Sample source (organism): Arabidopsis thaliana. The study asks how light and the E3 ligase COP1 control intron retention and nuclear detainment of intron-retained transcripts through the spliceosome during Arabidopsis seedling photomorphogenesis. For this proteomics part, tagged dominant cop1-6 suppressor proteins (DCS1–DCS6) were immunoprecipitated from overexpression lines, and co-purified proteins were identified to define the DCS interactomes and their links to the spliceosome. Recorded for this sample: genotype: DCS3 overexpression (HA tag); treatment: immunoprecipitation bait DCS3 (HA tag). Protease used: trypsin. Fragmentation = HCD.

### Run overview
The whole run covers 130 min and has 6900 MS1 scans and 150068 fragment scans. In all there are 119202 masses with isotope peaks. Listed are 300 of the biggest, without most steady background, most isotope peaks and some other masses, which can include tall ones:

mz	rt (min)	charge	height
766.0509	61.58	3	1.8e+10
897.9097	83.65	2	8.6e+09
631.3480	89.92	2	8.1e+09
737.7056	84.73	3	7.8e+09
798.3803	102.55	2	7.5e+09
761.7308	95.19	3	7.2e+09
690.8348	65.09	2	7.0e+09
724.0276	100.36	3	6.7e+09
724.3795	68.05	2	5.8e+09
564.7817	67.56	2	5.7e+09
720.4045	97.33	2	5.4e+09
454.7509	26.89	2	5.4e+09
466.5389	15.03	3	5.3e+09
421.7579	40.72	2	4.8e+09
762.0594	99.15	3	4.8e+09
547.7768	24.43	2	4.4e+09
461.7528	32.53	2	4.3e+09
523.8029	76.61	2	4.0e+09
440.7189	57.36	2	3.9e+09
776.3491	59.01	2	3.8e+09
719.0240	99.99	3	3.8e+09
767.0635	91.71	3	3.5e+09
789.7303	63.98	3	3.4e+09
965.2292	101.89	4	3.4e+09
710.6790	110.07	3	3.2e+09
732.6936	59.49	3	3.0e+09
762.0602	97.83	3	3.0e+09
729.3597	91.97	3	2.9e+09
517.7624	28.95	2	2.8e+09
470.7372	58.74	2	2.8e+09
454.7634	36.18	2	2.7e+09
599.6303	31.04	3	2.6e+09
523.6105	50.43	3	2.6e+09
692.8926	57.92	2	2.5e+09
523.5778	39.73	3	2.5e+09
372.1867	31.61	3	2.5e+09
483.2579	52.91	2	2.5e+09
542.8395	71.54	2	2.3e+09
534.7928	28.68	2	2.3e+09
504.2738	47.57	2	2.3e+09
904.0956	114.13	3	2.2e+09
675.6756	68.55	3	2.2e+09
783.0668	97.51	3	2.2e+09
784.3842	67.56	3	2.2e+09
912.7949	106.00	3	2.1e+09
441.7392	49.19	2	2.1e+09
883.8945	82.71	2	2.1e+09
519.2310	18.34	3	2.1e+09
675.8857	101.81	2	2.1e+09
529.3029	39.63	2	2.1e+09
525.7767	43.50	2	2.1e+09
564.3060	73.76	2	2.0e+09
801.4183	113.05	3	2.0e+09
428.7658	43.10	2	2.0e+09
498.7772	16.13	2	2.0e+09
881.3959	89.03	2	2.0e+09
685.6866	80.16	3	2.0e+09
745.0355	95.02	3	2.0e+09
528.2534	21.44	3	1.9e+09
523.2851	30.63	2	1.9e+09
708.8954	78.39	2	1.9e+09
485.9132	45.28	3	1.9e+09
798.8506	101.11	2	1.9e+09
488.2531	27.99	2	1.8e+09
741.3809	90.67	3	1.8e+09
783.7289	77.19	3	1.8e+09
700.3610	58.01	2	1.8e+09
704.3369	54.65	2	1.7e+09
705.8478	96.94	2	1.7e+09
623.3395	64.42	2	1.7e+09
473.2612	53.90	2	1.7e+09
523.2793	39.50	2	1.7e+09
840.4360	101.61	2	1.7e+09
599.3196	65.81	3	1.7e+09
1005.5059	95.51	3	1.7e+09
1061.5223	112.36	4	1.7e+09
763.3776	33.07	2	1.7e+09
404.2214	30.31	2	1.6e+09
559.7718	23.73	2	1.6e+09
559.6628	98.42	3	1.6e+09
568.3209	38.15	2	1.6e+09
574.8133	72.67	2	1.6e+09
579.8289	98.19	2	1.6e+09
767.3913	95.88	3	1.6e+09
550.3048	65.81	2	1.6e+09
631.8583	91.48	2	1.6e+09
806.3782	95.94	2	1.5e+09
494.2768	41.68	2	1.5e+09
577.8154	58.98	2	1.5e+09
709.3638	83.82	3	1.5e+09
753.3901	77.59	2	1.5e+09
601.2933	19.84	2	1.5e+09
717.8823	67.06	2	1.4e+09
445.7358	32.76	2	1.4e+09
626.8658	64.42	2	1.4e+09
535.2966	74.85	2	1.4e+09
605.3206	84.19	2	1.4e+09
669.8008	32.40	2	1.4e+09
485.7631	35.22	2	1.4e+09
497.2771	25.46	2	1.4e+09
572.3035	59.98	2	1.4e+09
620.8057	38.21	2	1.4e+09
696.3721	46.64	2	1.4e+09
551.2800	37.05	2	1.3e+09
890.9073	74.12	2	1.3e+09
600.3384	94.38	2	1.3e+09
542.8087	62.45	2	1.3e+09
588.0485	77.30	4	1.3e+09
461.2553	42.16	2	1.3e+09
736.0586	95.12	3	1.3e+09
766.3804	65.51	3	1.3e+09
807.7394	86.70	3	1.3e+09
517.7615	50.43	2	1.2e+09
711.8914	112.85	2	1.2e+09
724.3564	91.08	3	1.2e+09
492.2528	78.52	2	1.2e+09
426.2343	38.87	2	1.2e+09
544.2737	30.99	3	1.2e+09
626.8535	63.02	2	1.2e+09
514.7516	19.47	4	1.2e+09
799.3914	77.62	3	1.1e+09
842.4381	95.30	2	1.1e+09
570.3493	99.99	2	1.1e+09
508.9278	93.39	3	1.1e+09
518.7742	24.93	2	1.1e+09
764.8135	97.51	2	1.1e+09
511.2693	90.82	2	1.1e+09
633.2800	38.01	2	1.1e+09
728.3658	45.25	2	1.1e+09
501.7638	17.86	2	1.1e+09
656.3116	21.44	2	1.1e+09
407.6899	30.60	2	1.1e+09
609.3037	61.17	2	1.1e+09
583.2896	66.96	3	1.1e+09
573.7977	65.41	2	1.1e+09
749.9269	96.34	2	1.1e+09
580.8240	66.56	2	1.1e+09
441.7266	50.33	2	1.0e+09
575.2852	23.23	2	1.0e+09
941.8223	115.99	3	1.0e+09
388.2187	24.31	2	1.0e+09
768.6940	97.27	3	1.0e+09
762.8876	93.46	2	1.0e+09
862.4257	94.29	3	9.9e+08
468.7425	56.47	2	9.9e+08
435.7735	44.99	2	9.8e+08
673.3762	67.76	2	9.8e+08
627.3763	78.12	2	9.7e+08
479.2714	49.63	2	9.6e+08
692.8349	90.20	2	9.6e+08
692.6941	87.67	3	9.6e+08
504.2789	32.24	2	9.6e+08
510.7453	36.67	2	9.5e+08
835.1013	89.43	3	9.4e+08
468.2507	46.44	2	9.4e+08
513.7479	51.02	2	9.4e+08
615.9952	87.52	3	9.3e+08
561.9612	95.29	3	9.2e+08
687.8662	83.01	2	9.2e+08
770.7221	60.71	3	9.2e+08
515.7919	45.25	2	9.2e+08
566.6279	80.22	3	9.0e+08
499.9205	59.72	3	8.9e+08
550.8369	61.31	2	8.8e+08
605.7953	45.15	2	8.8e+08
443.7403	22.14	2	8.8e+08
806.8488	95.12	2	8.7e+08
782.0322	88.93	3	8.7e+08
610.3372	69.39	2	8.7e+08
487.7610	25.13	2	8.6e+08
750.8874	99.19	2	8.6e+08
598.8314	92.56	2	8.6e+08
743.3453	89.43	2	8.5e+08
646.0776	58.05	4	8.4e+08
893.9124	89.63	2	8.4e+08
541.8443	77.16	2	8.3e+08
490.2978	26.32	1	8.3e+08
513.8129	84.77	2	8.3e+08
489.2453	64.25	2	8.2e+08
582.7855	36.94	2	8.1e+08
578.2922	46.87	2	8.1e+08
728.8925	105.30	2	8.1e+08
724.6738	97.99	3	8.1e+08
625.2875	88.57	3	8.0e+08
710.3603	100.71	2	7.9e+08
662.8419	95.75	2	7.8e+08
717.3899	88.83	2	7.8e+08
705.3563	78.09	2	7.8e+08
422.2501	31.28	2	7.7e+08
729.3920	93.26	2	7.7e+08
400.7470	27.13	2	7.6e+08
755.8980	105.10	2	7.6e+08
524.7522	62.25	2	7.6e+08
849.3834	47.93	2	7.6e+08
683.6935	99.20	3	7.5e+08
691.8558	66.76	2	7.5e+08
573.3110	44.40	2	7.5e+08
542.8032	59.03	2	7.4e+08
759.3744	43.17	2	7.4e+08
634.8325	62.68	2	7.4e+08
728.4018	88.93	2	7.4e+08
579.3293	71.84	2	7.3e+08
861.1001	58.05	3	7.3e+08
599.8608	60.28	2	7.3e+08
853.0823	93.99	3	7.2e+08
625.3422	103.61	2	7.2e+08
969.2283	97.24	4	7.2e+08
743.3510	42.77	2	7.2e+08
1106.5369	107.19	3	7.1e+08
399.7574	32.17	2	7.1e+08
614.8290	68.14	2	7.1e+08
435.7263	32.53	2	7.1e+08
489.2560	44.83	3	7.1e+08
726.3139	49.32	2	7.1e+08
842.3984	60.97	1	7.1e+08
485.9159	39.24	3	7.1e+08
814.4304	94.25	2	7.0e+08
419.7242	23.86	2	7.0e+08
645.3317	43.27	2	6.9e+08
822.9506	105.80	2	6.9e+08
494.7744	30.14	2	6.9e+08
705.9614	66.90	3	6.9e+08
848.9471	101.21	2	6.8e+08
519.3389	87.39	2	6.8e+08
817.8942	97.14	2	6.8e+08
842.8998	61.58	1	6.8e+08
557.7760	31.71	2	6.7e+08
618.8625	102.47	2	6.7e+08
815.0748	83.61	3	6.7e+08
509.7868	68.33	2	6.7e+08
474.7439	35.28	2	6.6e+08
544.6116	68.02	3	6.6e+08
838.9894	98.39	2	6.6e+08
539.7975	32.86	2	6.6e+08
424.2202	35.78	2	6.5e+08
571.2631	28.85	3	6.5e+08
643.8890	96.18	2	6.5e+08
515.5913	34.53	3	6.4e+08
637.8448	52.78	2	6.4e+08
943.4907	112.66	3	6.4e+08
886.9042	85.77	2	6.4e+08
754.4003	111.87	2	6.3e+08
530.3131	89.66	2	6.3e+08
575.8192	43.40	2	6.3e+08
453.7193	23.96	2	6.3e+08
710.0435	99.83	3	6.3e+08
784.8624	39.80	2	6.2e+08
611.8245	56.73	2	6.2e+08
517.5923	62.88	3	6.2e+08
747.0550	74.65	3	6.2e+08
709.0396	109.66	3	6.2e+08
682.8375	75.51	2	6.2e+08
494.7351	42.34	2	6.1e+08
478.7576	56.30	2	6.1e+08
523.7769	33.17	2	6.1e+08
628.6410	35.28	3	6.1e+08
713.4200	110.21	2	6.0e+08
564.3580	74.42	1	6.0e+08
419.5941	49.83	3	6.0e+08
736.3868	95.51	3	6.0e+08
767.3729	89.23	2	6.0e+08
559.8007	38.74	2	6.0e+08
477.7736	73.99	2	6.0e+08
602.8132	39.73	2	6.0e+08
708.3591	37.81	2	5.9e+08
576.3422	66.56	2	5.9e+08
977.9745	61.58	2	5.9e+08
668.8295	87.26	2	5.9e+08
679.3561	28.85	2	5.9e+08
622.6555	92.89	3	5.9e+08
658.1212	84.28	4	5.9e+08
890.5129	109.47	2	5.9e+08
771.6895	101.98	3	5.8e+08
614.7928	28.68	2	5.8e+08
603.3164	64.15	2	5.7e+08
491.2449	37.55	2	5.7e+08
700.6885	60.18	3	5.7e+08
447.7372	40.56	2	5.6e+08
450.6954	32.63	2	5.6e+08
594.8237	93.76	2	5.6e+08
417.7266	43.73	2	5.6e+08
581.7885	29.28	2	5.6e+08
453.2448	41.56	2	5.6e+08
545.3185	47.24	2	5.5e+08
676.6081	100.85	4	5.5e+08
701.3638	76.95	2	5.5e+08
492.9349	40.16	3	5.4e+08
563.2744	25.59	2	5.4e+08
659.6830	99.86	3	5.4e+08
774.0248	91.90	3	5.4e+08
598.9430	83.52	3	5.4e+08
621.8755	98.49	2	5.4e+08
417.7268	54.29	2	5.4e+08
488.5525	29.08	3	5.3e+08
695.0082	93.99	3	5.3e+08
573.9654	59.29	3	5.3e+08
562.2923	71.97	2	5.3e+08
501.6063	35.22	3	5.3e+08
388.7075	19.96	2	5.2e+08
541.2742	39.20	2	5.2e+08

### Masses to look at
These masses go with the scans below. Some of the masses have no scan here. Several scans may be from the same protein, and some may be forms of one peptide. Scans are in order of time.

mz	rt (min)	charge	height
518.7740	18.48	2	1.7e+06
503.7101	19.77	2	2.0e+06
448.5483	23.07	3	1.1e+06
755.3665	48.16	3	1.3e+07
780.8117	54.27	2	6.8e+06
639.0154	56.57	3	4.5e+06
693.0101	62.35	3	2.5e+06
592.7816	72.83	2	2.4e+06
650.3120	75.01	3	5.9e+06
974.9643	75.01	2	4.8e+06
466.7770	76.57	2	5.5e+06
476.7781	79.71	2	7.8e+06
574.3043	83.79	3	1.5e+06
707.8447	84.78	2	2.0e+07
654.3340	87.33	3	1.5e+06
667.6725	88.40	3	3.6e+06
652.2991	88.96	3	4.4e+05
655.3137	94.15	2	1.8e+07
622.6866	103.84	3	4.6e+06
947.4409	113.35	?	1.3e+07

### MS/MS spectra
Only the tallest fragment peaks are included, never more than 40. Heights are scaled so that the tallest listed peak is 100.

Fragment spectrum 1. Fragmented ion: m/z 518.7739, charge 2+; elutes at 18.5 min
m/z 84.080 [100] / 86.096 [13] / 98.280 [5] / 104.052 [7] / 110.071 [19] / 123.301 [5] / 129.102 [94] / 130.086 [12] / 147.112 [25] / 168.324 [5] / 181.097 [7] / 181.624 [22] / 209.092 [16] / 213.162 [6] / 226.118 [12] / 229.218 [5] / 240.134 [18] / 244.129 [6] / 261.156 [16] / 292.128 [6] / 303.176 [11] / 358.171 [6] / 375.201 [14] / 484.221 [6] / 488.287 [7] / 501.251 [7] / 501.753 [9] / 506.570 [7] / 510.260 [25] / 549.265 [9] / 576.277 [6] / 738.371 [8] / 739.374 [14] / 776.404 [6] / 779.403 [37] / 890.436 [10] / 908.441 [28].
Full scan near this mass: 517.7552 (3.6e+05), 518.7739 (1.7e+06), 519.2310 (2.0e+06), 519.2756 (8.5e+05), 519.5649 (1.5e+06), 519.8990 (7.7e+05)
Top candidate: KEGSFLNNK (0.99)
From: Probable E3 ubiquitin-protein ligase ARI1 (ARI1, Q949V6)
Explained peaks: Imm-K-NH3 (84.080), Imm-L/I (86.096), y1-H2O (129.102), y1-NH3 (130.086), y1 (147.112), b2-H2O (240.134), y2-NH3 (244.129), y2 (261.156), internal GSF (292.128), y3-NH3 (358.171), y3 (375.201), y4 (488.287), precursor-NH3++ (510.260), b5 (549.265), b7 (776.404), y7 (779.403), b8 (890.436), y8 (908.441)

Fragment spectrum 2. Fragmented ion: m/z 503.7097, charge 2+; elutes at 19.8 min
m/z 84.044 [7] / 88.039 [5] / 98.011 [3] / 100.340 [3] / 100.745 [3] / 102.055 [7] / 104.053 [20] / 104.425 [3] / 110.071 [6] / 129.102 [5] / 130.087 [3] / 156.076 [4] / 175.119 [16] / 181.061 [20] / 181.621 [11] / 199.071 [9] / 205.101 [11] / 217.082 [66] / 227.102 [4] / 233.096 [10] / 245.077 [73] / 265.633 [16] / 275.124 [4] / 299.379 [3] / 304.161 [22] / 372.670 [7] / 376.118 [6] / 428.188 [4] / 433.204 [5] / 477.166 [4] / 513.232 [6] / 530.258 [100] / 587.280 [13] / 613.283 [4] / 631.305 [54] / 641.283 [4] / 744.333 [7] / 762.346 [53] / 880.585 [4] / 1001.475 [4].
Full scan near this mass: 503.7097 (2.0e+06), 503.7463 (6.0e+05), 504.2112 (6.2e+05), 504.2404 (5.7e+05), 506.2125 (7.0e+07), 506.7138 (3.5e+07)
Top candidate: DEMTPEER (0.99)
From: Probable E3 ubiquitin-protein ligase ARI1 (ARI1, Q949V6)
Explained peaks: Imm-E-H2O (84.044), a1 (88.039), Imm-E (102.055), Imm-M (104.053), y1 (175.119), internal MT-CO (205.101), a2 (217.082), internal PE (227.102), internal MT (233.096), b2 (245.077), y4++ (265.633), y2 (304.161), y6-H2O++ (372.670), b3 (376.118), y3 (433.204), b4 (477.166), y4-NH3 (513.232), y4 (530.258), y5 (631.305), y6-H2O (744.333), y6 (762.346)

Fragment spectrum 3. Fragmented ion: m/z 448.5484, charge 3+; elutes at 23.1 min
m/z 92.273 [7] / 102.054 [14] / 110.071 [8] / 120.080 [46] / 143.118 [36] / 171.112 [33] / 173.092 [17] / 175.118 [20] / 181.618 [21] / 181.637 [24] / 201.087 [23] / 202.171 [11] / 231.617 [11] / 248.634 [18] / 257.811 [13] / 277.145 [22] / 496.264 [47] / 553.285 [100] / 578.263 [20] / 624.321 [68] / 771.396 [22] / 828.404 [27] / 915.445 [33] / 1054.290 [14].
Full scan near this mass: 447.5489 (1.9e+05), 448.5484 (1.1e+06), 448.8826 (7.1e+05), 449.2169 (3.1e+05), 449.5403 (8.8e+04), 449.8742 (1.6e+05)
Top candidate: VAEESGFAGPSHR (0.99)
From: Zinc finger CCCH domain-containing protein 63 (ZFWD2, Q9FNZ1)
Explained peaks: Imm-E (102.054), Imm-H (110.071), Imm-F (120.080), a2 (143.118), b2 (171.112), internal AE-CO (173.092), y1 (175.118), internal AE (201.087), y4++ (248.634), y5++ (277.145), y4 (496.264), y5 (553.285), y11-H2O++ (578.263), y6 (624.321), y7 (771.396), y8 (828.404), y9 (915.445)

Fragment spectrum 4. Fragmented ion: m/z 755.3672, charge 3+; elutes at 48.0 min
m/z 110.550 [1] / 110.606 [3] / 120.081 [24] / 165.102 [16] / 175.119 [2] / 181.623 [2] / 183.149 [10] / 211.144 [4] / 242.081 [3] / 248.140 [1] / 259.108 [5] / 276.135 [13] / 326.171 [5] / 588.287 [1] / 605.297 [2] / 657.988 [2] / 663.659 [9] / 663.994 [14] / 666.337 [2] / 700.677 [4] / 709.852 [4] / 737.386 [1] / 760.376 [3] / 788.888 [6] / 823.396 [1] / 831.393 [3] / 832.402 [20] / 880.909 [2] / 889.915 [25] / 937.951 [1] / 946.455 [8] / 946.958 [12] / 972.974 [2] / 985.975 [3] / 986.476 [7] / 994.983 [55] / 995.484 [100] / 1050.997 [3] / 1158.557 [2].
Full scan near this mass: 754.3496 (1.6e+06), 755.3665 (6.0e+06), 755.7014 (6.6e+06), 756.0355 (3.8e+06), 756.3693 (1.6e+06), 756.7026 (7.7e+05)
Top candidate: FQPLDSGTSGVTSRPEQASGSR (0.99)
From: Probable E3 ubiquitin-protein ligase ARI1 (ARI1, Q949V6)
Explained peaks: Imm-F (120.081), y1 (175.119), internal PL-CO (183.149), internal PL (211.144), a2 (248.140), b2-NH3 (259.108), b2 (276.135), internal PLD (326.171), y11++ (588.287), y6 (605.297), y20+++ (663.659), y20+++ 13C (663.994), y13++ (666.337), y14++ (709.852), y15++ (760.376), y16++ (788.888), y17-H2O++ (823.396), y8 (831.393), y17++ (832.402), y18-H2O++ (880.909), y18++ (889.915), y19-NH3++ (937.951), y19++ (946.455), y19++ 13C (946.958), y20-H2O++ (985.975), y20-NH3++ (986.476), y20++ (994.983), y20++ 13C (995.484), y11-NH3 (1158.557)

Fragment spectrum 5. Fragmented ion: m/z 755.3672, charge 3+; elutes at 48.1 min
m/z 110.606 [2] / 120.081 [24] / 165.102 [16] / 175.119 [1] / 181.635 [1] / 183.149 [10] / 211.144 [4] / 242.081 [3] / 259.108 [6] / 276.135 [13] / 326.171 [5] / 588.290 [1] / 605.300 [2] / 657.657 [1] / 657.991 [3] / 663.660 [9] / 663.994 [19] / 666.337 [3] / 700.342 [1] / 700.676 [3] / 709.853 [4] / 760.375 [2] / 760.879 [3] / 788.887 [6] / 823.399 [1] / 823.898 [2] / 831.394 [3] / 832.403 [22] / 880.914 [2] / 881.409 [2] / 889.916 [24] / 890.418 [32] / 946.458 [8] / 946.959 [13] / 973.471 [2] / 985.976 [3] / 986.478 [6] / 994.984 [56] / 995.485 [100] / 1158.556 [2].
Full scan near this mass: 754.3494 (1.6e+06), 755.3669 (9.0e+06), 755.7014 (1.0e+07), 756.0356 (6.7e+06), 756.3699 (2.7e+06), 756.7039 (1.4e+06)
Same precursor as scan 4 and at about the same time. Recurring here: that scan's y14++, y15++, y16++, y17++, y18++, y19++, y20++ and y20+++.
Top candidate: FQPLDSGTSGVTSRPEQASGSR (0.99)
From: Probable E3 ubiquitin-protein ligase ARI1 (ARI1, Q949V6)
Explained peaks: Imm-F (120.081), y1 (175.119), internal PL-CO (183.149), internal PL (211.144), b2-NH3 (259.108), b2 (276.135), internal PLD (326.171), y11++ (588.290), y6 (605.300), y20+++ (663.660), y20+++ 13C (663.994), y13++ (666.337), y14++ (709.853), y15++ (760.375), y15++ 13C (760.879), y16++ (788.887), y17-H2O++ (823.399), y17-NH3++ (823.898), y8 (831.394), y17++ (832.403), y18-H2O++ (880.914), y18-NH3++ (881.409), y18++ (889.916), y18++ 13C (890.418), y19++ (946.458), y19++ 13C (946.959), b19++ (973.471), y20-H2O++ (985.976), y20-NH3++ (986.478), y20++ (994.984), y20++ 13C (995.485), y11-NH3 (1158.556)

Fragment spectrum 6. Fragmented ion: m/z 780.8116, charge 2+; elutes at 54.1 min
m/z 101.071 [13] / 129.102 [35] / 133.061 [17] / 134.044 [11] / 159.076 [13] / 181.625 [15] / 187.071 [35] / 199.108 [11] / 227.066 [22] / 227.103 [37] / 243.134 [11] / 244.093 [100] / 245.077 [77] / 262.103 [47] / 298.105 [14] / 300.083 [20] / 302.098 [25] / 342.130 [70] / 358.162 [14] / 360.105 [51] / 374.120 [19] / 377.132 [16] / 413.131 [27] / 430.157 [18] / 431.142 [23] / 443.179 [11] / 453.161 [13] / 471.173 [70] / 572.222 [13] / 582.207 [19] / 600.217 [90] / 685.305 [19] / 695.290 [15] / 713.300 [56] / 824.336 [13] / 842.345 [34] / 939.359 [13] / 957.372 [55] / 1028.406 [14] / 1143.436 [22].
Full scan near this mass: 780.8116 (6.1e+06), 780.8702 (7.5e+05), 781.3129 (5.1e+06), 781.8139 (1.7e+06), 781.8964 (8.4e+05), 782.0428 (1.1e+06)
Top candidate: GVPEDEELEDADQD (0.60)
From: Probable small nuclear ribonucleoprotein F (At4g30220, Q9SUM2), if the peptide is right
Explained peaks: Imm-Q (101.071), a2 (129.102), y1 (134.044), y2-H2O (244.093), y2-NH3 (245.077), y2 (262.103), internal DAD (302.098), internal PED (342.130), internal LED (358.162), y3-NH3 (360.105), internal EDE (374.120), y3 (377.132), y4-H2O (430.157), y4-NH3 (431.142), internal PEDE (471.173), internal PEDEE (600.217), internal PEDEEL (713.300)

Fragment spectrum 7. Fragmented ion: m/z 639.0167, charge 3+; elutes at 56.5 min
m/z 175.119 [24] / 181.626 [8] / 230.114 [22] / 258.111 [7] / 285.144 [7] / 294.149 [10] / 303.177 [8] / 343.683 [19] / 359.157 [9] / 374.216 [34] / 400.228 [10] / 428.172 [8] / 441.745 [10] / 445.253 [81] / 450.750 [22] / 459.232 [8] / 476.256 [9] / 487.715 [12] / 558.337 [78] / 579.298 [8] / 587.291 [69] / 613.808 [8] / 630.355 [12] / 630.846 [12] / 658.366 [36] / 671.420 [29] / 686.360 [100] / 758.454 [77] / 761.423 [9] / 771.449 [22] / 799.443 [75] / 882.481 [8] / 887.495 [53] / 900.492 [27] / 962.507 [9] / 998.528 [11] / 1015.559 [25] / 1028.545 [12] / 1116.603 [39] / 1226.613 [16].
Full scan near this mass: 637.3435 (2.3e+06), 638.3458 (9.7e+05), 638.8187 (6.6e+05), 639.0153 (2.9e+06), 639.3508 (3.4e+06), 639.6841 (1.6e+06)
Top candidate: RSNTQVITQESLLAAQR (0.99)
From: Probable E3 ubiquitin-protein ligase ARI1 (ARI1, Q949V6)
Explained peaks: y1 (175.119), internal TQ (230.114), internal QE (258.111), b5-H2O++ (285.144), b5++ (294.149), y2 (303.177), b6++ (343.683), internal TQE (359.157), y3 (374.216), b7++ (400.228), b8-H2O++ (441.745), y4 (445.253), b8++ (450.750), b4 (459.232), y5 (558.337), b10++ (579.298), b5 (587.291), b11-H2O++ (613.808), a6 (658.366), y6 (671.420), b6 (686.360), y7 (758.454), a7 (771.449), b7 (799.443), b8-H2O (882.481), y8 (887.495), b8 (900.492), y9-NH3 (998.528), y9 (1015.559), b9 (1028.545), y10 (1116.603), b11-H2O (1226.613)

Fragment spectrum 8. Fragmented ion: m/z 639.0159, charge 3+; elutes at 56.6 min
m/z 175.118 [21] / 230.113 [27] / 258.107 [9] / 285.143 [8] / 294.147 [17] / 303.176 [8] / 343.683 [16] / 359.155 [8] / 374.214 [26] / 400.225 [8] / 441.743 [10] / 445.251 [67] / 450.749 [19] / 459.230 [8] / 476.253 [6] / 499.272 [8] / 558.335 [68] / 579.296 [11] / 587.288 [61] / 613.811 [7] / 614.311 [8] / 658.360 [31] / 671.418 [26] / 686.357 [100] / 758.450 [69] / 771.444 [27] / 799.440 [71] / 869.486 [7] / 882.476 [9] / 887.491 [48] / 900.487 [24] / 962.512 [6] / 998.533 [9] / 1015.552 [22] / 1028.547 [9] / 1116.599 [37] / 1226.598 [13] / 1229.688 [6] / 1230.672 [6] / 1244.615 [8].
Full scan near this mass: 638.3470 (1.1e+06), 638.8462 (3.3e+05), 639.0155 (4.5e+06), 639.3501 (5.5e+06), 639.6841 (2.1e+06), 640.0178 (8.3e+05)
The same precursor as scan 7 and at about the same time. Shared peaks include that scan's y3, y4, y5, y6, y7, y8, y9 and y10.
Top candidate: RSNTQVITQESLLAAQR (0.99)
From: Probable E3 ubiquitin-protein ligase ARI1 (ARI1, Q949V6)
Explained peaks: y1 (175.118), internal TQ (230.113), internal QE (258.107), b5-H2O++ (285.143), b5++ (294.147), y2 (303.176), b6++ (343.683), internal TQE (359.155), y3 (374.214), b7++ (400.225), b8-H2O++ (441.743), y4 (445.251), b8++ (450.749), b4 (459.230), y9-H2O++ (499.272), y5 (558.335), b10++ (579.296), b5 (587.288), b11-H2O++ (613.811), b11-H2O++ 13C (614.311), a6 (658.360), y6 (671.418), b6 (686.357), y7 (758.450), a7 (771.444), b7 (799.440), y8-H2O (869.486), b8-H2O (882.476), y8 (887.491), b8 (900.487), y9-NH3 (998.533), y9 (1015.552), b9 (1028.547), y10 (1116.599), b11-H2O (1226.598), y11 (1229.688), b11 (1244.615)

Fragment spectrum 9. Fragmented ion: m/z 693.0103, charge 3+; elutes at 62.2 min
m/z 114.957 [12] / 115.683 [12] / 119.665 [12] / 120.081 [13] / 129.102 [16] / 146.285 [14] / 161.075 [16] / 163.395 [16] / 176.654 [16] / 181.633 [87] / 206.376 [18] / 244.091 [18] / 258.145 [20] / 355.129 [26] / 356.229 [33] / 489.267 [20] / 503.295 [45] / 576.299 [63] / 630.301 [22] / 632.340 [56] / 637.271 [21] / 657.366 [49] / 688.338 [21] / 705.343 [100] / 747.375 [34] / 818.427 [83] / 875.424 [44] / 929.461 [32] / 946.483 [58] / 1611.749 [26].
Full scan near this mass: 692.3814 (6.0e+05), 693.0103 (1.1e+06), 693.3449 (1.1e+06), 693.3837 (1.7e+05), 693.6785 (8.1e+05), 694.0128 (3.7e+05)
Top candidate: KNLFEDQQQQLESNVEK (0.99)
From: Probable E3 ubiquitin-protein ligase ARI1 (ARI1, Q949V6)
Explained peaks: Imm-F (120.081), y1-H2O (129.102), internal DQ (244.091), y2-H2O (258.145), b3 (356.229), y4 (489.267), b4 (503.295), y5 (576.299), b10++ (630.301), b5 (632.340), y6 (705.343), b6 (747.375), y7 (818.427), b7 (875.424), y8-NH3 (929.461), y8 (946.483)

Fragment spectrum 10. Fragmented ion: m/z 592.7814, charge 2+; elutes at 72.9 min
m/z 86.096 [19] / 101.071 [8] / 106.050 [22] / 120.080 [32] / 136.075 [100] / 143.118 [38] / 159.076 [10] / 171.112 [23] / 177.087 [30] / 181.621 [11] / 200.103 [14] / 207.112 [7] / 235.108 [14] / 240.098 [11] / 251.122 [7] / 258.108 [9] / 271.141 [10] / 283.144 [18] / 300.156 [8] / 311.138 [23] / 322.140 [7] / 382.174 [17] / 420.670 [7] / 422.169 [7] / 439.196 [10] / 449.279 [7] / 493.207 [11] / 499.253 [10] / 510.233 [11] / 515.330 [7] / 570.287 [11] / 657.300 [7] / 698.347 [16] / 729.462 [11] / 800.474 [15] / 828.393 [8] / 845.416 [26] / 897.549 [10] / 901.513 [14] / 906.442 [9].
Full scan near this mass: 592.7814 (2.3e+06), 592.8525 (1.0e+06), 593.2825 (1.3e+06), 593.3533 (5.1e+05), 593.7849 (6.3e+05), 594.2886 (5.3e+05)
Top candidate: GIEQAAQFYAS (0.99)
From: Probable E3 ubiquitin-protein ligase ARI1 (ARI1, Q949V6)
Explained peaks: Imm-L/I (86.096), Imm-Q (101.071), y1 (106.050), Imm-F (120.080), Imm-Y (136.075), a2 (143.118), y2-H2O (159.076), b2 (171.112), y2 (177.087), internal QA (200.103), internal YA-CO (207.112), internal YA (235.108), internal EQ-H2O (240.098), internal EQ (258.108), internal QAA (271.141), internal FY-CO (283.144), b3 (300.156), internal FY (311.138), y3-H2O (322.140), internal FYA (382.174), internal QFY (439.196), b5 (499.253), internal AQFY (510.233), b6 (570.287), b7 (698.347), b8-NH3 (828.393), b8 (845.416)

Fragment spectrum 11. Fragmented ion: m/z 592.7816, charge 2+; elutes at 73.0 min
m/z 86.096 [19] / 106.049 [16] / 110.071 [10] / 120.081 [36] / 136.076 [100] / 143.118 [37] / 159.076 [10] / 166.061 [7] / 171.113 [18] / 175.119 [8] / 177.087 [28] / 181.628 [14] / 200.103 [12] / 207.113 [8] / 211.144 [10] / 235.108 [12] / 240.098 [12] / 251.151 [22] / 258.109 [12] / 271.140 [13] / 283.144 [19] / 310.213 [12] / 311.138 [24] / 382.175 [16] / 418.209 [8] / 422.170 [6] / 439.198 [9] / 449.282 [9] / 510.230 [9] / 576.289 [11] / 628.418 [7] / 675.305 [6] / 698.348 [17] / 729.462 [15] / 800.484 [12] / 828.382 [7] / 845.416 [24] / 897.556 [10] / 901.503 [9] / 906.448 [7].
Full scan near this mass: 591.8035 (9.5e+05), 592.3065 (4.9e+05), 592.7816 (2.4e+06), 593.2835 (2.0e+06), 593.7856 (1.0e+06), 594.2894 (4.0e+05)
The same precursor as scan 10 and at about the same time. The peaks in common include that scan's b2, b7, b8, y1 and y2.
Top candidate: GIEQAAQFYAS (0.99)
From: Probable E3 ubiquitin-protein ligase ARI1 (ARI1, Q949V6)
Explained peaks: Imm-L/I (86.096), y1 (106.049), Imm-F (120.081), Imm-Y (136.076), a2 (143.118), y2-H2O (159.076), b2 (171.113), y2 (177.087), internal QA (200.103), internal YA-CO (207.113), internal YA (235.108), internal EQ-H2O (240.098), internal EQ (258.109), internal QAA (271.140), internal FY-CO (283.144), internal FY (311.138), internal FYA (382.175), internal AAQF (418.209), internal QFY (439.198), b7 (698.348), b8-NH3 (828.382), b8 (845.416)

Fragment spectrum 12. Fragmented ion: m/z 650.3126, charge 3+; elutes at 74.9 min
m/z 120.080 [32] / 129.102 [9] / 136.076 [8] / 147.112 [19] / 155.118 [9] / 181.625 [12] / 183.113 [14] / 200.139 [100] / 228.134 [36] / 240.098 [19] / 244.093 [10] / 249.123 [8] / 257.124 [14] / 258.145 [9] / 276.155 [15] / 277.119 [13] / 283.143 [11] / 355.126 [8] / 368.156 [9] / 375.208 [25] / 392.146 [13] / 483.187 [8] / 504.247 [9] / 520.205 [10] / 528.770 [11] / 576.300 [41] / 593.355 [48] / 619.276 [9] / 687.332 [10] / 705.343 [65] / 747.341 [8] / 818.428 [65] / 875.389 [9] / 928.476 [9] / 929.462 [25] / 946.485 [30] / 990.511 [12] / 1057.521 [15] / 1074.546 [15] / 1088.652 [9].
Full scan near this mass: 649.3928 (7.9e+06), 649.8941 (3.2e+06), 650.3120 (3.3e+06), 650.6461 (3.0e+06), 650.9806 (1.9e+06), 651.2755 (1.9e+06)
Relative to scan 9, the neutral mass is about 128.09 Da lighter. Recurring here: scan 9's y5, y6, y7 and y8. Moved by the same mass: that scan's b3 to 228.134 (b2 here), b4 to 375.208 (b3 here), b5 to 504.247 (b4 here), b6 to 619.276 (b5 here), b7 to 747.341 (b6 here).
Top candidate: NLFEDQQQQLESNVEK (0.99)
From: Probable E3 ubiquitin-protein ligase ARI1 (ARI1, Q949V6)
Explained peaks: Imm-F (120.080), y1-H2O (129.102), y1 (147.112), a2 (200.139), b2 (228.134), internal DQ (244.093), internal FE-CO (249.123), internal QQ (257.124), y2-H2O (258.145), y2 (276.155), internal FE (277.119), b3 (375.208), internal FED (392.146), b4 (504.247), internal FEDQ (520.205), y9-H2O++ (528.770), y5 (576.300), b5 (619.276), y6-H2O (687.332), y6 (705.343), b6 (747.341), y7 (818.428), b7 (875.389), y8-H2O (928.476), y8-NH3 (929.462), y8 (946.485), y9-NH3 (1057.521), y9 (1074.546)

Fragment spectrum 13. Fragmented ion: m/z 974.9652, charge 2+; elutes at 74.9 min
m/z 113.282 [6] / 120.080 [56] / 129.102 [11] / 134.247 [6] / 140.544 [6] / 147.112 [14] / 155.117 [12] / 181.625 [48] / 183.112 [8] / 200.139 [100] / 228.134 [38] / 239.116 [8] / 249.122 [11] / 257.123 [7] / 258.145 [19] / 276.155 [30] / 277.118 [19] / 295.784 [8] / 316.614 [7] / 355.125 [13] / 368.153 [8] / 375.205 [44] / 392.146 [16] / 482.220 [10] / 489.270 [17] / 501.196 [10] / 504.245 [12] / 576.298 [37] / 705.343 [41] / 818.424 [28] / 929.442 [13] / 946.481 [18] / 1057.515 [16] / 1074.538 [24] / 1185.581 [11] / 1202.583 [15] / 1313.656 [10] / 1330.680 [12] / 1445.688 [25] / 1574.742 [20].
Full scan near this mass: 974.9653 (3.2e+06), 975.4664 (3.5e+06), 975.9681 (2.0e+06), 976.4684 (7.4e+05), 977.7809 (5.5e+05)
Same neutral mass as scan 12, in a different charge state and at about the same time. The peaks in common include that scan's b4, y1, y2, y5, y6, y7, y8 and y9.
Top candidate: NLFEDQQQQLESNVEK (0.99)
From: Probable E3 ubiquitin-protein ligase ARI1 (ARI1, Q949V6)
Explained peaks: Imm-F (120.080), y1-H2O (129.102), y1 (147.112), a2 (200.139), b2 (228.134), internal FE-CO (249.122), internal QQ (257.123), y2-H2O (258.145), y2 (276.155), internal FE (277.118), b3 (375.205), internal FED (392.146), y4 (489.270), internal EDQQ (501.196), b4 (504.245), y5 (576.298), y6 (705.343), y7 (818.424), y8 (946.481), y9-NH3 (1057.515), y9 (1074.538), y10-NH3 (1185.581), y10 (1202.583), y12 (1445.688), y13 (1574.742)

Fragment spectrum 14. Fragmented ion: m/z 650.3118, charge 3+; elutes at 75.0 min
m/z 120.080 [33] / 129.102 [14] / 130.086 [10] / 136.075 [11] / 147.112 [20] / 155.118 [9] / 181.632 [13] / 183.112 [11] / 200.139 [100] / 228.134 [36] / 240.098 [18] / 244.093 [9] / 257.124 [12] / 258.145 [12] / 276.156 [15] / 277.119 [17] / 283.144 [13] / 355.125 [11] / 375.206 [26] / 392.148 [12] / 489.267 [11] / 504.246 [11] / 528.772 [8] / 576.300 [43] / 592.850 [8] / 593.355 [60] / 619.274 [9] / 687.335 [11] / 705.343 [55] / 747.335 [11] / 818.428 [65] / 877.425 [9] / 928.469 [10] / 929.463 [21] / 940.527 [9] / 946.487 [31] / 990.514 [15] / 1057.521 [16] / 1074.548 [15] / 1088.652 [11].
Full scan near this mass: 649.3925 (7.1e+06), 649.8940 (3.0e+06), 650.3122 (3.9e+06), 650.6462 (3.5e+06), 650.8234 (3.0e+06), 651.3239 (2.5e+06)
Same neutral mass as scan 13, at another charge and at about the same time. Recurring here: that scan's y1, y2, y4, y5, y6, y7, y8 and y9.
Top candidate: NLFEDQQQQLESNVEK (0.99)
From: Probable E3 ubiquitin-protein ligase ARI1 (ARI1, Q949V6)
Explained peaks: Imm-F (120.080), y1-H2O (129.102), y1-NH3 (130.086), y1 (147.112), a2 (200.139), b2 (228.134), internal DQ (244.093), internal QQ (257.124), y2-H2O (258.145), y2 (276.156), internal FE (277.119), b3 (375.206), internal FED (392.148), y4 (489.267), b4 (504.246), y9-H2O++ (528.772), y5 (576.300), b5 (619.274), y6-H2O (687.335), y6 (705.343), b6 (747.335), y7 (818.428), y8-H2O (928.469), y8-NH3 (929.463), y8 (946.487), y9-NH3 (1057.521), y9 (1074.548)

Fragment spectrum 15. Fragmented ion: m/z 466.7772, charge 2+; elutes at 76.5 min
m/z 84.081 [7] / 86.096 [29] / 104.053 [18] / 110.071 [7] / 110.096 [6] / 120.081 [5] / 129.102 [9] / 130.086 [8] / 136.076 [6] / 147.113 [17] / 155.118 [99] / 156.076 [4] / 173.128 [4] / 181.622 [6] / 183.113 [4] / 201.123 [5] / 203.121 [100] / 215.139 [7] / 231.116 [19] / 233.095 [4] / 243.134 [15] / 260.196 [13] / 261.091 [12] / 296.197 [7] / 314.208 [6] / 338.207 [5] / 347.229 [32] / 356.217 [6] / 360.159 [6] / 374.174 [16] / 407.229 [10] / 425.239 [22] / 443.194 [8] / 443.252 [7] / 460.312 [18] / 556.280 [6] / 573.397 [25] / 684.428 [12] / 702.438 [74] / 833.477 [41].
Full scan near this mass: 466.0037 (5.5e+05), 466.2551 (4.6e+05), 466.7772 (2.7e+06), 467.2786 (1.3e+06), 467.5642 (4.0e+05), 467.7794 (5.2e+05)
Top candidate: VMELLSIK (0.99)
From: Probable E3 ubiquitin-protein ligase ARI1 (ARI1, Q949V6)
Explained peaks: Imm-K-NH3 (84.081), Imm-L/I (86.096), Imm-M (104.053), y1-H2O (129.102), y1-NH3 (130.086), y1 (147.113), internal LS-CO (173.128), internal LS-H2O (183.113), internal LS (201.123), a2 (203.121), internal EL-CO (215.139), b2 (231.116), internal ME-CO (233.095), internal EL (243.134), y2 (260.196), internal ME (261.091), internal LLS-H2O (296.197), internal LLS (314.208), internal ELL-H2O (338.207), y3 (347.229), internal ELL (356.217), b3 (360.159), internal MEL (374.174), internal ELLS (443.252), y4 (460.312), y5 (573.397), y6-H2O (684.428), y6 (702.438), y7 (833.477)

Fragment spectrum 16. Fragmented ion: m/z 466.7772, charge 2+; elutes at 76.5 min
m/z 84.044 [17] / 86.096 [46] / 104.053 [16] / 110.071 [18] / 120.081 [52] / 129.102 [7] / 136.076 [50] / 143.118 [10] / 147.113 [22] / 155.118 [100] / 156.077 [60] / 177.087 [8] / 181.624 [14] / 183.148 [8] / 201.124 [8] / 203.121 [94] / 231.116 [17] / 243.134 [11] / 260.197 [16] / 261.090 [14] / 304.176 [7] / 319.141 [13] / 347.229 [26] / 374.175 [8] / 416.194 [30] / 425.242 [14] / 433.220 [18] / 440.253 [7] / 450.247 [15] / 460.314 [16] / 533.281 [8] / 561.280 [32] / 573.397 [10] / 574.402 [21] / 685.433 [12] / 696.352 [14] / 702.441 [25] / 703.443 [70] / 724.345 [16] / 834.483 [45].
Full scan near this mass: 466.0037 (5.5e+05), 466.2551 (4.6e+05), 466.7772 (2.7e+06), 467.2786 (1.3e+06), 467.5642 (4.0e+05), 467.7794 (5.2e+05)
Same precursor as scan 15 and at about the same time. Shared peaks include that scan's b2, y1, y2, y3, y4, y5 and y6.
Top candidate: VMELLSIK (0.99)
From: Probable E3 ubiquitin-protein ligase ARI1 (ARI1, Q949V6)
Explained peaks: Imm-E-H2O (84.044), Imm-L/I (86.096), Imm-M (104.053), y1-H2O (129.102), y1 (147.113), a2 (203.121), b2 (231.116), y2 (260.197), y3 (347.229), internal MEL (374.175), y4 (460.314), y5 (573.397), y6 (702.441)

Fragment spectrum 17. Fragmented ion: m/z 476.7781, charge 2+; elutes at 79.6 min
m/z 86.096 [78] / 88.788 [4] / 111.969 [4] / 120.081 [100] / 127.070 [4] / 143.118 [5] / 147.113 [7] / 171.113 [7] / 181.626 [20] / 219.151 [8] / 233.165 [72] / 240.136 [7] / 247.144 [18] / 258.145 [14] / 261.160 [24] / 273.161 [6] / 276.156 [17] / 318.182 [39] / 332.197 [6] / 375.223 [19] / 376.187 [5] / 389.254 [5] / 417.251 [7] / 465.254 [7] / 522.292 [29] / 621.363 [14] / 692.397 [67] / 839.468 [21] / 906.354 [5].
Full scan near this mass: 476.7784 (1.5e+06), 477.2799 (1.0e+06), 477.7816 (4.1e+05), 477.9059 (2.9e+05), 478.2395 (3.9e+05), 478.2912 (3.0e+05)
Top candidate: LFAVFVEK (0.99)
From: Probable E3 ubiquitin-protein ligase ARI1 (ARI1, Q949V6)
Explained peaks: Imm-L/I (86.096), Imm-F (120.081), internal AV-CO (143.118), y1 (147.113), internal AV (171.113), internal VF-CO (219.151), a2 (233.165), internal VF (247.144), y2-H2O (258.145), b2 (261.160), y2 (276.156), internal FAV (318.182), b3 (332.197), y3 (375.223), internal FVE (376.187), internal AVFV (417.251), y4 (522.292), y5 (621.363), y6 (692.397), y7 (839.468)

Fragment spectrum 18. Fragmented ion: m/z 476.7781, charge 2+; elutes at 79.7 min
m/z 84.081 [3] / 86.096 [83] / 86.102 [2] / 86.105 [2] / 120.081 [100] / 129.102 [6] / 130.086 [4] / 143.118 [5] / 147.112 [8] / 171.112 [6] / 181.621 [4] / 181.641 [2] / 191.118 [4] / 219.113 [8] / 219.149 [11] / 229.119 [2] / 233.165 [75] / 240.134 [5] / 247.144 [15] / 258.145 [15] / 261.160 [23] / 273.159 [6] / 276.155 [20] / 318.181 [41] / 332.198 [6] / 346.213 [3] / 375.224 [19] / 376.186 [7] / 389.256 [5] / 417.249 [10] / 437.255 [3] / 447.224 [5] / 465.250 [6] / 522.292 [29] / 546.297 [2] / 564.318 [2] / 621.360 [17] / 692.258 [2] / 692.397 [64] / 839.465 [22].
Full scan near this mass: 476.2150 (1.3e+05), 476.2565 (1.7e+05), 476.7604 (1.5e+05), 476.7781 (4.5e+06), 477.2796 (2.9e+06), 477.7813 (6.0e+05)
The same precursor as scan 17 and at about the same time. Shared peaks include scan 17's b3, y1, y2, y3, y4, y5, y6 and y7.
Top candidate: LFAVFVEK (0.99)
From: Probable E3 ubiquitin-protein ligase ARI1 (ARI1, Q949V6)
Explained peaks: Imm-K-NH3 (84.081), Imm-L/I (86.096), Imm-F (120.081), y1-H2O (129.102), y1-NH3 (130.086), internal AV-CO (143.118), y1 (147.112), internal AV (171.112), internal FA-CO (191.118), internal FA (219.113), internal VF-CO (219.149), internal VE (229.119), a2 (233.165), internal VF (247.144), y2-H2O (258.145), b2 (261.160), y2 (276.155), internal FAV (318.181), b3 (332.198), internal VFV (346.213), y3 (375.224), internal FVE (376.186), internal AVFV (417.249), internal FAVF (465.250), y4 (522.292), y5 (621.360), y6 (692.397), y7 (839.465)

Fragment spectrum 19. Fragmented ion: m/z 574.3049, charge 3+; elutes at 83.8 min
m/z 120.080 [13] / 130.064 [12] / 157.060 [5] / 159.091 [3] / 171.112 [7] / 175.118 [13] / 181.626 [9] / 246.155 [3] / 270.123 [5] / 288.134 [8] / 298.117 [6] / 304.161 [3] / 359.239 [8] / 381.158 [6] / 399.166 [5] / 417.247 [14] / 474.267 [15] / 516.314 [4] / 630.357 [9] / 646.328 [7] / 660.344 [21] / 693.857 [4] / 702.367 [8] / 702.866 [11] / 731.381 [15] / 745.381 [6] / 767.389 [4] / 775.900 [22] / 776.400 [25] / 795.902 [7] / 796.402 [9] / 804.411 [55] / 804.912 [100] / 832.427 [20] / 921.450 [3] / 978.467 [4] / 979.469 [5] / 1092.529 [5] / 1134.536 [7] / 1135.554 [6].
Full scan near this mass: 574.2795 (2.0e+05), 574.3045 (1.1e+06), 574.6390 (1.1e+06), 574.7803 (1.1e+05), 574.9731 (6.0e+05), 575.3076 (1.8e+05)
Top candidate: LGFLRPYEDNVLER (0.99)
From: Spatacsin carboxy-terminus protein (At4g39420, F4JW20)
Explained peaks: Imm-F (120.080), b2 (171.112), y1 (175.118), y2 (304.161), y3 (417.247), y4 (516.314), y5 (630.357), y11-NH3++ (693.857), y11++ (702.367), y11++ 13C (702.866), y6 (745.381), y12-NH3++ (767.389), y12++ (775.900), y12++ 13C (776.400), y13-NH3++ (795.902), y13-NH3++ 13C (796.402), y13++ (804.411), y13++ 13C (804.912), y9 (1134.536)
Probably co-isolated: EWTAWDIAR/2 at m/z 574.28, with y2 (246.155), y3 (359.239), y4 (474.267), y5 (660.344), y6 (731.381), y7 (832.427)

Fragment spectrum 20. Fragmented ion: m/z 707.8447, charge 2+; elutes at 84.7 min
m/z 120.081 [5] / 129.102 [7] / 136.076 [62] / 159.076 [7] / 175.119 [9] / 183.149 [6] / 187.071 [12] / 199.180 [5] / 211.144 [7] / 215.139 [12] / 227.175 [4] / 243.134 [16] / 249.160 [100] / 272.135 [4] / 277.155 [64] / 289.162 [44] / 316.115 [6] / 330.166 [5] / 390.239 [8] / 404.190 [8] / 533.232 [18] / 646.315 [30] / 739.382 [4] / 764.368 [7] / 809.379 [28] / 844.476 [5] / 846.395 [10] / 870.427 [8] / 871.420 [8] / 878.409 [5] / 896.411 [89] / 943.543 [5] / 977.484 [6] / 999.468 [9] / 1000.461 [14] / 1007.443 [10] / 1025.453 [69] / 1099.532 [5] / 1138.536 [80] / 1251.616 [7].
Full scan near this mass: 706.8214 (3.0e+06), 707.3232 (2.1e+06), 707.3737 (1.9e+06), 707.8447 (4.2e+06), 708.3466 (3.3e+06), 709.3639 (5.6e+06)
Top candidate: YLLESYIEDNR (0.99)
From: Probable E3 ubiquitin-protein ligase ARI1 (ARI1, Q949V6)
Explained peaks: Imm-Y (136.076), y1 (175.119), internal LL-CO (199.180), internal LE-CO (215.139), internal LL (227.175), internal LE (243.134), a2 (249.160), y2-NH3 (272.135), b2 (277.155), y2 (289.162), internal LES (330.166), b3 (390.239), y3 (404.190), y4 (533.232), y5 (646.315), y6 (809.379), y7-H2O (878.409), y7 (896.411), y8-H2O (1007.443), y8 (1025.453), y9 (1138.536), y10 (1251.616)

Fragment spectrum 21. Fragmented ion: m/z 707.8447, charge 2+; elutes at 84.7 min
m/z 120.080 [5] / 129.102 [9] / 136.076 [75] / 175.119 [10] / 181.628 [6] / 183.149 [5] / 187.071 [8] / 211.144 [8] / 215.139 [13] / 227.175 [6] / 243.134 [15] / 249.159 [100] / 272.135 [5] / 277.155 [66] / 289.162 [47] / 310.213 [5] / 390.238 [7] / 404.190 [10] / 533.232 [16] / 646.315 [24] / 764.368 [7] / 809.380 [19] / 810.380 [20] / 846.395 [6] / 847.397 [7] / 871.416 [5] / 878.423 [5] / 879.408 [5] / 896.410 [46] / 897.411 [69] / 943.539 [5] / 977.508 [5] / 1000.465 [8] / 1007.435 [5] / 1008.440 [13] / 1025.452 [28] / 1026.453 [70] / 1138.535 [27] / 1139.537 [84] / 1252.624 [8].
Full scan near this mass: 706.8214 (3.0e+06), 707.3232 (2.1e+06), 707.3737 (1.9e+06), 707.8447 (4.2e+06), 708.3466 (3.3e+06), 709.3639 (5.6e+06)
The same precursor as scan 20 and at about the same time. Recurring here: scan 20's y2, y3, y4, y5, y6, y7, y8 and y9.
Top candidate: YLLESYIEDNR (0.99)
From: Probable E3 ubiquitin-protein ligase ARI1 (ARI1, Q949V6)
Explained peaks: Imm-Y (136.076), y1 (175.119), internal LE-CO (215.139), internal LL (227.175), internal LE (243.134), a2 (249.159), y2-NH3 (272.135), b2 (277.155), y2 (289.162), b3 (390.238), y3 (404.190), y4 (533.232), y5 (646.315), y6 (809.380), y7 (896.410), y8-H2O (1007.435), y8 (1025.452), y9 (1138.535)

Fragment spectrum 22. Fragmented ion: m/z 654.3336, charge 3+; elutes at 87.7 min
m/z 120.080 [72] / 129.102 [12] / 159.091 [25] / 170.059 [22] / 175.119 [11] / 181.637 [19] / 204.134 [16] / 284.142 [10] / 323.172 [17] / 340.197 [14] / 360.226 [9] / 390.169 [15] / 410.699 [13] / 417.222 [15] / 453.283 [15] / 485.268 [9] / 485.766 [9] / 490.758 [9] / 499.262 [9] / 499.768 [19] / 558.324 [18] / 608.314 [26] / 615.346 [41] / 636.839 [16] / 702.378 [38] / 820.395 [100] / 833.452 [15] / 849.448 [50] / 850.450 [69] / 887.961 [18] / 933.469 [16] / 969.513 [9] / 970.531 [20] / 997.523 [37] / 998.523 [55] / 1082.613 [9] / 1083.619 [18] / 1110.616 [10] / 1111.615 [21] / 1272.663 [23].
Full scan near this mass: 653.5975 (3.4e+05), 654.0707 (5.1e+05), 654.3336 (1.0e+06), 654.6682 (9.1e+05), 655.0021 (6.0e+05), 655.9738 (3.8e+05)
Top candidate: WPEYIPNKLPDGNYVR (0.90)
From: Methylthioalkylmalate synthase 1, chloroplastic (MAM1, Q9FG67)
Explained peaks: Imm-W (159.091), y1 (175.119), b2 (284.142), internal PNK (340.197), y7++ (410.699), internal IPNK (453.283), y5 (608.314), y11++ (636.839), y7 (820.395), y15++ (887.961), y8 (933.469), y11 (1272.663)

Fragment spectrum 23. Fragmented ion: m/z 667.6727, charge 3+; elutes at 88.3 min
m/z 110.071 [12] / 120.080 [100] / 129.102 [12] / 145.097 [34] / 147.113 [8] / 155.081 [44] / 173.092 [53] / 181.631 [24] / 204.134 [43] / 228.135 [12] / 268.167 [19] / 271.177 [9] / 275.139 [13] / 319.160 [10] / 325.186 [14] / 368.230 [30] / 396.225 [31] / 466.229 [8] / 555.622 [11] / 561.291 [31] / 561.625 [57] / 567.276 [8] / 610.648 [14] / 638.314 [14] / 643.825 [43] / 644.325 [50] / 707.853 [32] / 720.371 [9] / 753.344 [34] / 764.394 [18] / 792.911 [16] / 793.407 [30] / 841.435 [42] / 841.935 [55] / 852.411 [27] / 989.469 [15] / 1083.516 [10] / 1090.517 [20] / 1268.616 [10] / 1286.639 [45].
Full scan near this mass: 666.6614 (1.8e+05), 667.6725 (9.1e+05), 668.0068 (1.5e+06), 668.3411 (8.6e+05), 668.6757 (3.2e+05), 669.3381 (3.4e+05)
Top candidate: TAFPGLGAPVTHVDATFDGK (0.99)
From: Dem-like protein (At4g33400, Q9SZB7)
Explained peaks: Imm-H (110.071), Imm-F (120.080), y1-H2O (129.102), a2 (145.097), y1 (147.113), b2-H2O (155.081), b2 (173.092), y2 (204.134), internal GLG (228.135), internal PGL (268.167), y5-H2O++ (275.139), y3 (319.160), internal PGLG (325.186), internal PGLGA (396.225), y4 (466.229), y17+++ (561.291), y17+++ 13C (561.625), y5 (567.276), y6 (638.314), y12++ (643.825), y12++ 13C (644.325), y14++ (707.853), y7 (753.344), y15++ (764.394), y16++ (792.911), y16++ 13C (793.407), y17++ (841.435), b17++ (841.935), y8 (852.411), y9 (989.469), y10 (1090.517), y12-H2O (1268.616), y12 (1286.639)

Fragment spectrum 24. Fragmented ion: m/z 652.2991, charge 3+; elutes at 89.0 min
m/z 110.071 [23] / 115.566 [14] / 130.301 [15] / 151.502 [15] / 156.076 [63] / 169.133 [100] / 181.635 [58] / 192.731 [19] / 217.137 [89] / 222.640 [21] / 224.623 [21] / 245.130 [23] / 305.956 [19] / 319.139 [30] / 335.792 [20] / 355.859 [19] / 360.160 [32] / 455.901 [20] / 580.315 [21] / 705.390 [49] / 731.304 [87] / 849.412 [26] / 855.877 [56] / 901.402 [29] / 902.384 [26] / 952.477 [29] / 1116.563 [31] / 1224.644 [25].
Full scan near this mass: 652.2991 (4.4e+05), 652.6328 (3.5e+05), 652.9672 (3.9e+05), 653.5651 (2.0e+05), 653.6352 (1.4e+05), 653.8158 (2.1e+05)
Top candidate: LMDIDSEHLGIPDAEYH (0.90)
From: Proliferating cell nuclear antigen 2 (PCNA2, Q9ZW35) (or a close relative)
Explained peaks: Imm-H (110.071), y1 (156.076), a2 (217.137), b2 (245.130), y2 (319.139), b3 (360.160), y6 (731.304), y15++ (855.877), y8 (901.402)

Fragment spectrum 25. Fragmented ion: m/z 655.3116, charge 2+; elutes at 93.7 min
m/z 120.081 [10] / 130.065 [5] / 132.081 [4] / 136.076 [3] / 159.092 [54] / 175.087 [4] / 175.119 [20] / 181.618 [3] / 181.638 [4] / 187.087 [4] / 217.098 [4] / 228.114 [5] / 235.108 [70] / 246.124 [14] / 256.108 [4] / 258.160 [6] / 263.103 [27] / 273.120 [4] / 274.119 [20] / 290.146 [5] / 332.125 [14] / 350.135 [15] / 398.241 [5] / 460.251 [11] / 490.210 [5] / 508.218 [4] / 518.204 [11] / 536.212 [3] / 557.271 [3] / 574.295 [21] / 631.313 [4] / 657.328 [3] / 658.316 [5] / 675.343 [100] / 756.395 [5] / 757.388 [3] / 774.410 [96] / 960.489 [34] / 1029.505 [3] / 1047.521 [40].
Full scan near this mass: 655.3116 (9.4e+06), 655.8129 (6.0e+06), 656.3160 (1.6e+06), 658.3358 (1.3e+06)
Top candidate: DFSWVTNGLDR (0.99)
From: Probable E3 ubiquitin-protein ligase ARI1 (ARI1, Q949V6)
Explained peaks: Imm-F (120.081), Imm-W (159.092), y1 (175.119), a2 (235.108), internal SW-CO (246.124), internal SW-H2O (256.108), b2 (263.103), y2-NH3 (273.120), internal SW (274.119), y2 (290.146), b3-H2O (332.125), b3 (350.135), y4 (460.251), a4 (508.218), b4-H2O (518.204), b4 (536.212), y5-NH3 (557.271), y5 (574.295), y6-H2O (657.328), y6-NH3 (658.316), y6 (675.343), y7-H2O (756.395), y7-NH3 (757.388), y7 (774.410), y8 (960.489), y9-H2O (1029.505), y9 (1047.521)

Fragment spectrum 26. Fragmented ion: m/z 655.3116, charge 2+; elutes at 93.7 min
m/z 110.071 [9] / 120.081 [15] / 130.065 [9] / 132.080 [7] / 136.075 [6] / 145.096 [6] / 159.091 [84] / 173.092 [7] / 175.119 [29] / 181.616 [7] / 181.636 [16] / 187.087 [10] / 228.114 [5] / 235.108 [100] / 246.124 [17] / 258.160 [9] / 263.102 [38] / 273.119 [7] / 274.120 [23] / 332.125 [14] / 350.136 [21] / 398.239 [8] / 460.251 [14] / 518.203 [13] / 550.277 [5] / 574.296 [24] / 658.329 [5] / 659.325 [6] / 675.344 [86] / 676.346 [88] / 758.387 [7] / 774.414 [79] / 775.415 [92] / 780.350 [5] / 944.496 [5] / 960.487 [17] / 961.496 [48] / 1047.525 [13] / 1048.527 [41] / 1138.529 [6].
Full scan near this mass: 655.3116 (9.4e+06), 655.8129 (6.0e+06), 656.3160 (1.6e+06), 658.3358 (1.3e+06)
The same precursor as scan 25 and at about the same time. Shared peaks include scan 25's b3, y1, y4, y5, y6, y7, y8 and y9.
Top candidate: DFSWVTNGLDR (0.99)
From: Probable E3 ubiquitin-protein ligase ARI1 (ARI1, Q949V6)
Explained peaks: Imm-F (120.081), Imm-W (159.091), y1 (175.119), a2 (235.108), internal SW-CO (246.124), b2 (263.102), y2-NH3 (273.119), internal SW (274.120), b3-H2O (332.125), b3 (350.136), y4 (460.251), b4-H2O (518.203), y5 (574.296), y6 (675.344), y7 (774.414), y8 (960.487), y9 (1047.525)

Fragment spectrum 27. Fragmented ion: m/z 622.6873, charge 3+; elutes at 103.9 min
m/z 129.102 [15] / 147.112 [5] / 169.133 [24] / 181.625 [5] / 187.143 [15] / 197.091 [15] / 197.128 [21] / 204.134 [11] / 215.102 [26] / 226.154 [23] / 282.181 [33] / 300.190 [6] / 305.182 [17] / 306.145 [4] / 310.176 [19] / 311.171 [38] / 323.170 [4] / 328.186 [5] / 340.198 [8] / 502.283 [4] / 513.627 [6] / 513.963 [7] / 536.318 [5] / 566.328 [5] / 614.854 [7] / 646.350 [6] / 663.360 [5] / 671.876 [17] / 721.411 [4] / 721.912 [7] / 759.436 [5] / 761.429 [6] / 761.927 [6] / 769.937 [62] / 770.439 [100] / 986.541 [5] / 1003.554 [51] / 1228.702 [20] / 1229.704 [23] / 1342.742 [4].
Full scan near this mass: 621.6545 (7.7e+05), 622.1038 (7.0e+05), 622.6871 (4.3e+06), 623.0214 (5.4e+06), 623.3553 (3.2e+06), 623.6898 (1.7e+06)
Top candidate: [Acetyl]-ATIPVNPKPFLNNLTGK (0.99)
From: Probable small nuclear ribonucleoprotein F (At4g30220, Q9SUM2)
Explained peaks: y1-H2O (129.102), y1 (147.112), internal PV-CO (169.133), b2-H2O (197.091), internal PV (197.128), y2 (204.134), b2 (215.102), internal PK (226.154), a3 (300.190), y3 (305.182), b3-H2O (310.176), internal PVN (311.171), b3 (328.186), internal NPK (340.198), y9++ (502.283), y14+++ (513.627), y14+++ 13C (513.963), internal PVNPK (536.318), y10++ (566.328), y11++ (614.854), y6 (646.350), y12-NH3++ (663.360), y12++ (671.876), y13++ (721.411), y13++ 13C (721.912), y7 (759.436), y14-NH3++ (761.429), y14-NH3++ 13C (761.927), y14++ (769.937), y14++ 13C (770.439), y9 (1003.554), y11 (1228.702), y11 13C (1229.704), y12 (1342.742)

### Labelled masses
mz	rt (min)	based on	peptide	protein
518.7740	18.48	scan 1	KEGSFLNNK	ARI1
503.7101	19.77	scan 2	DEMTPEER	ARI1
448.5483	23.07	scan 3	VAEESGFAGPSHR	ZFWD2
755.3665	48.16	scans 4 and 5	FQPLDSGTSGVTSRPEQASGSR	ARI1
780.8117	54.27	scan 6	GVPEDEELEDADQD (uncertain)	At4g30220, if the peptide is right
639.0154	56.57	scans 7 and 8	RSNTQVITQESLLAAQR	ARI1
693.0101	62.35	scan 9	KNLFEDQQQQLESNVEK	ARI1
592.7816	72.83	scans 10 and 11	GIEQAAQFYAS	ARI1
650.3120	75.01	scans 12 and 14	NLFEDQQQQLESNVEK	ARI1
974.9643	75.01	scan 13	NLFEDQQQQLESNVEK	ARI1
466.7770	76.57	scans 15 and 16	VMELLSIK	ARI1
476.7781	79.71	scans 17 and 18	LFAVFVEK	ARI1
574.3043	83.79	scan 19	LGFLRPYEDNVLER	Spatacsin carboxy-terminus protein (F4JW20)
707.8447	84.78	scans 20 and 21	YLLESYIEDNR	ARI1
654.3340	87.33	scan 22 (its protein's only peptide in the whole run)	WPEYIPNKLPDGNYVR	MAM1 (rests on one peptide)
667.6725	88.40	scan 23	TAFPGLGAPVTHVDATFDGK	Dem-like protein (Q9SZB7)
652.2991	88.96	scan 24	LMDIDSEHLGIPDAEYH	PCNA2 (or a close relative)
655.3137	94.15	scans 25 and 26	DFSWVTNGLDR	ARI1
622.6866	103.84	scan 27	[Acetyl]-ATIPVNPKPFLNNLTGK	At4g30220
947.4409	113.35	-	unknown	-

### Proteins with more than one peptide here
- Scans 1, 2, 4, 5, 7, 8, 9, 10, 11, 12, 13, 14, 15, 16, 17, 18, 20, 21, 25 and 26: 11 peptides of Probable E3 ubiquitin-protein ligase ARI1 (ARI1, Q949V6). These scans cover residues 38-54, 60-67, 85-92, 199-209, 390-400, 426-433, 437-453, 517-527, 536-557 and 573-581 of its 597 residues.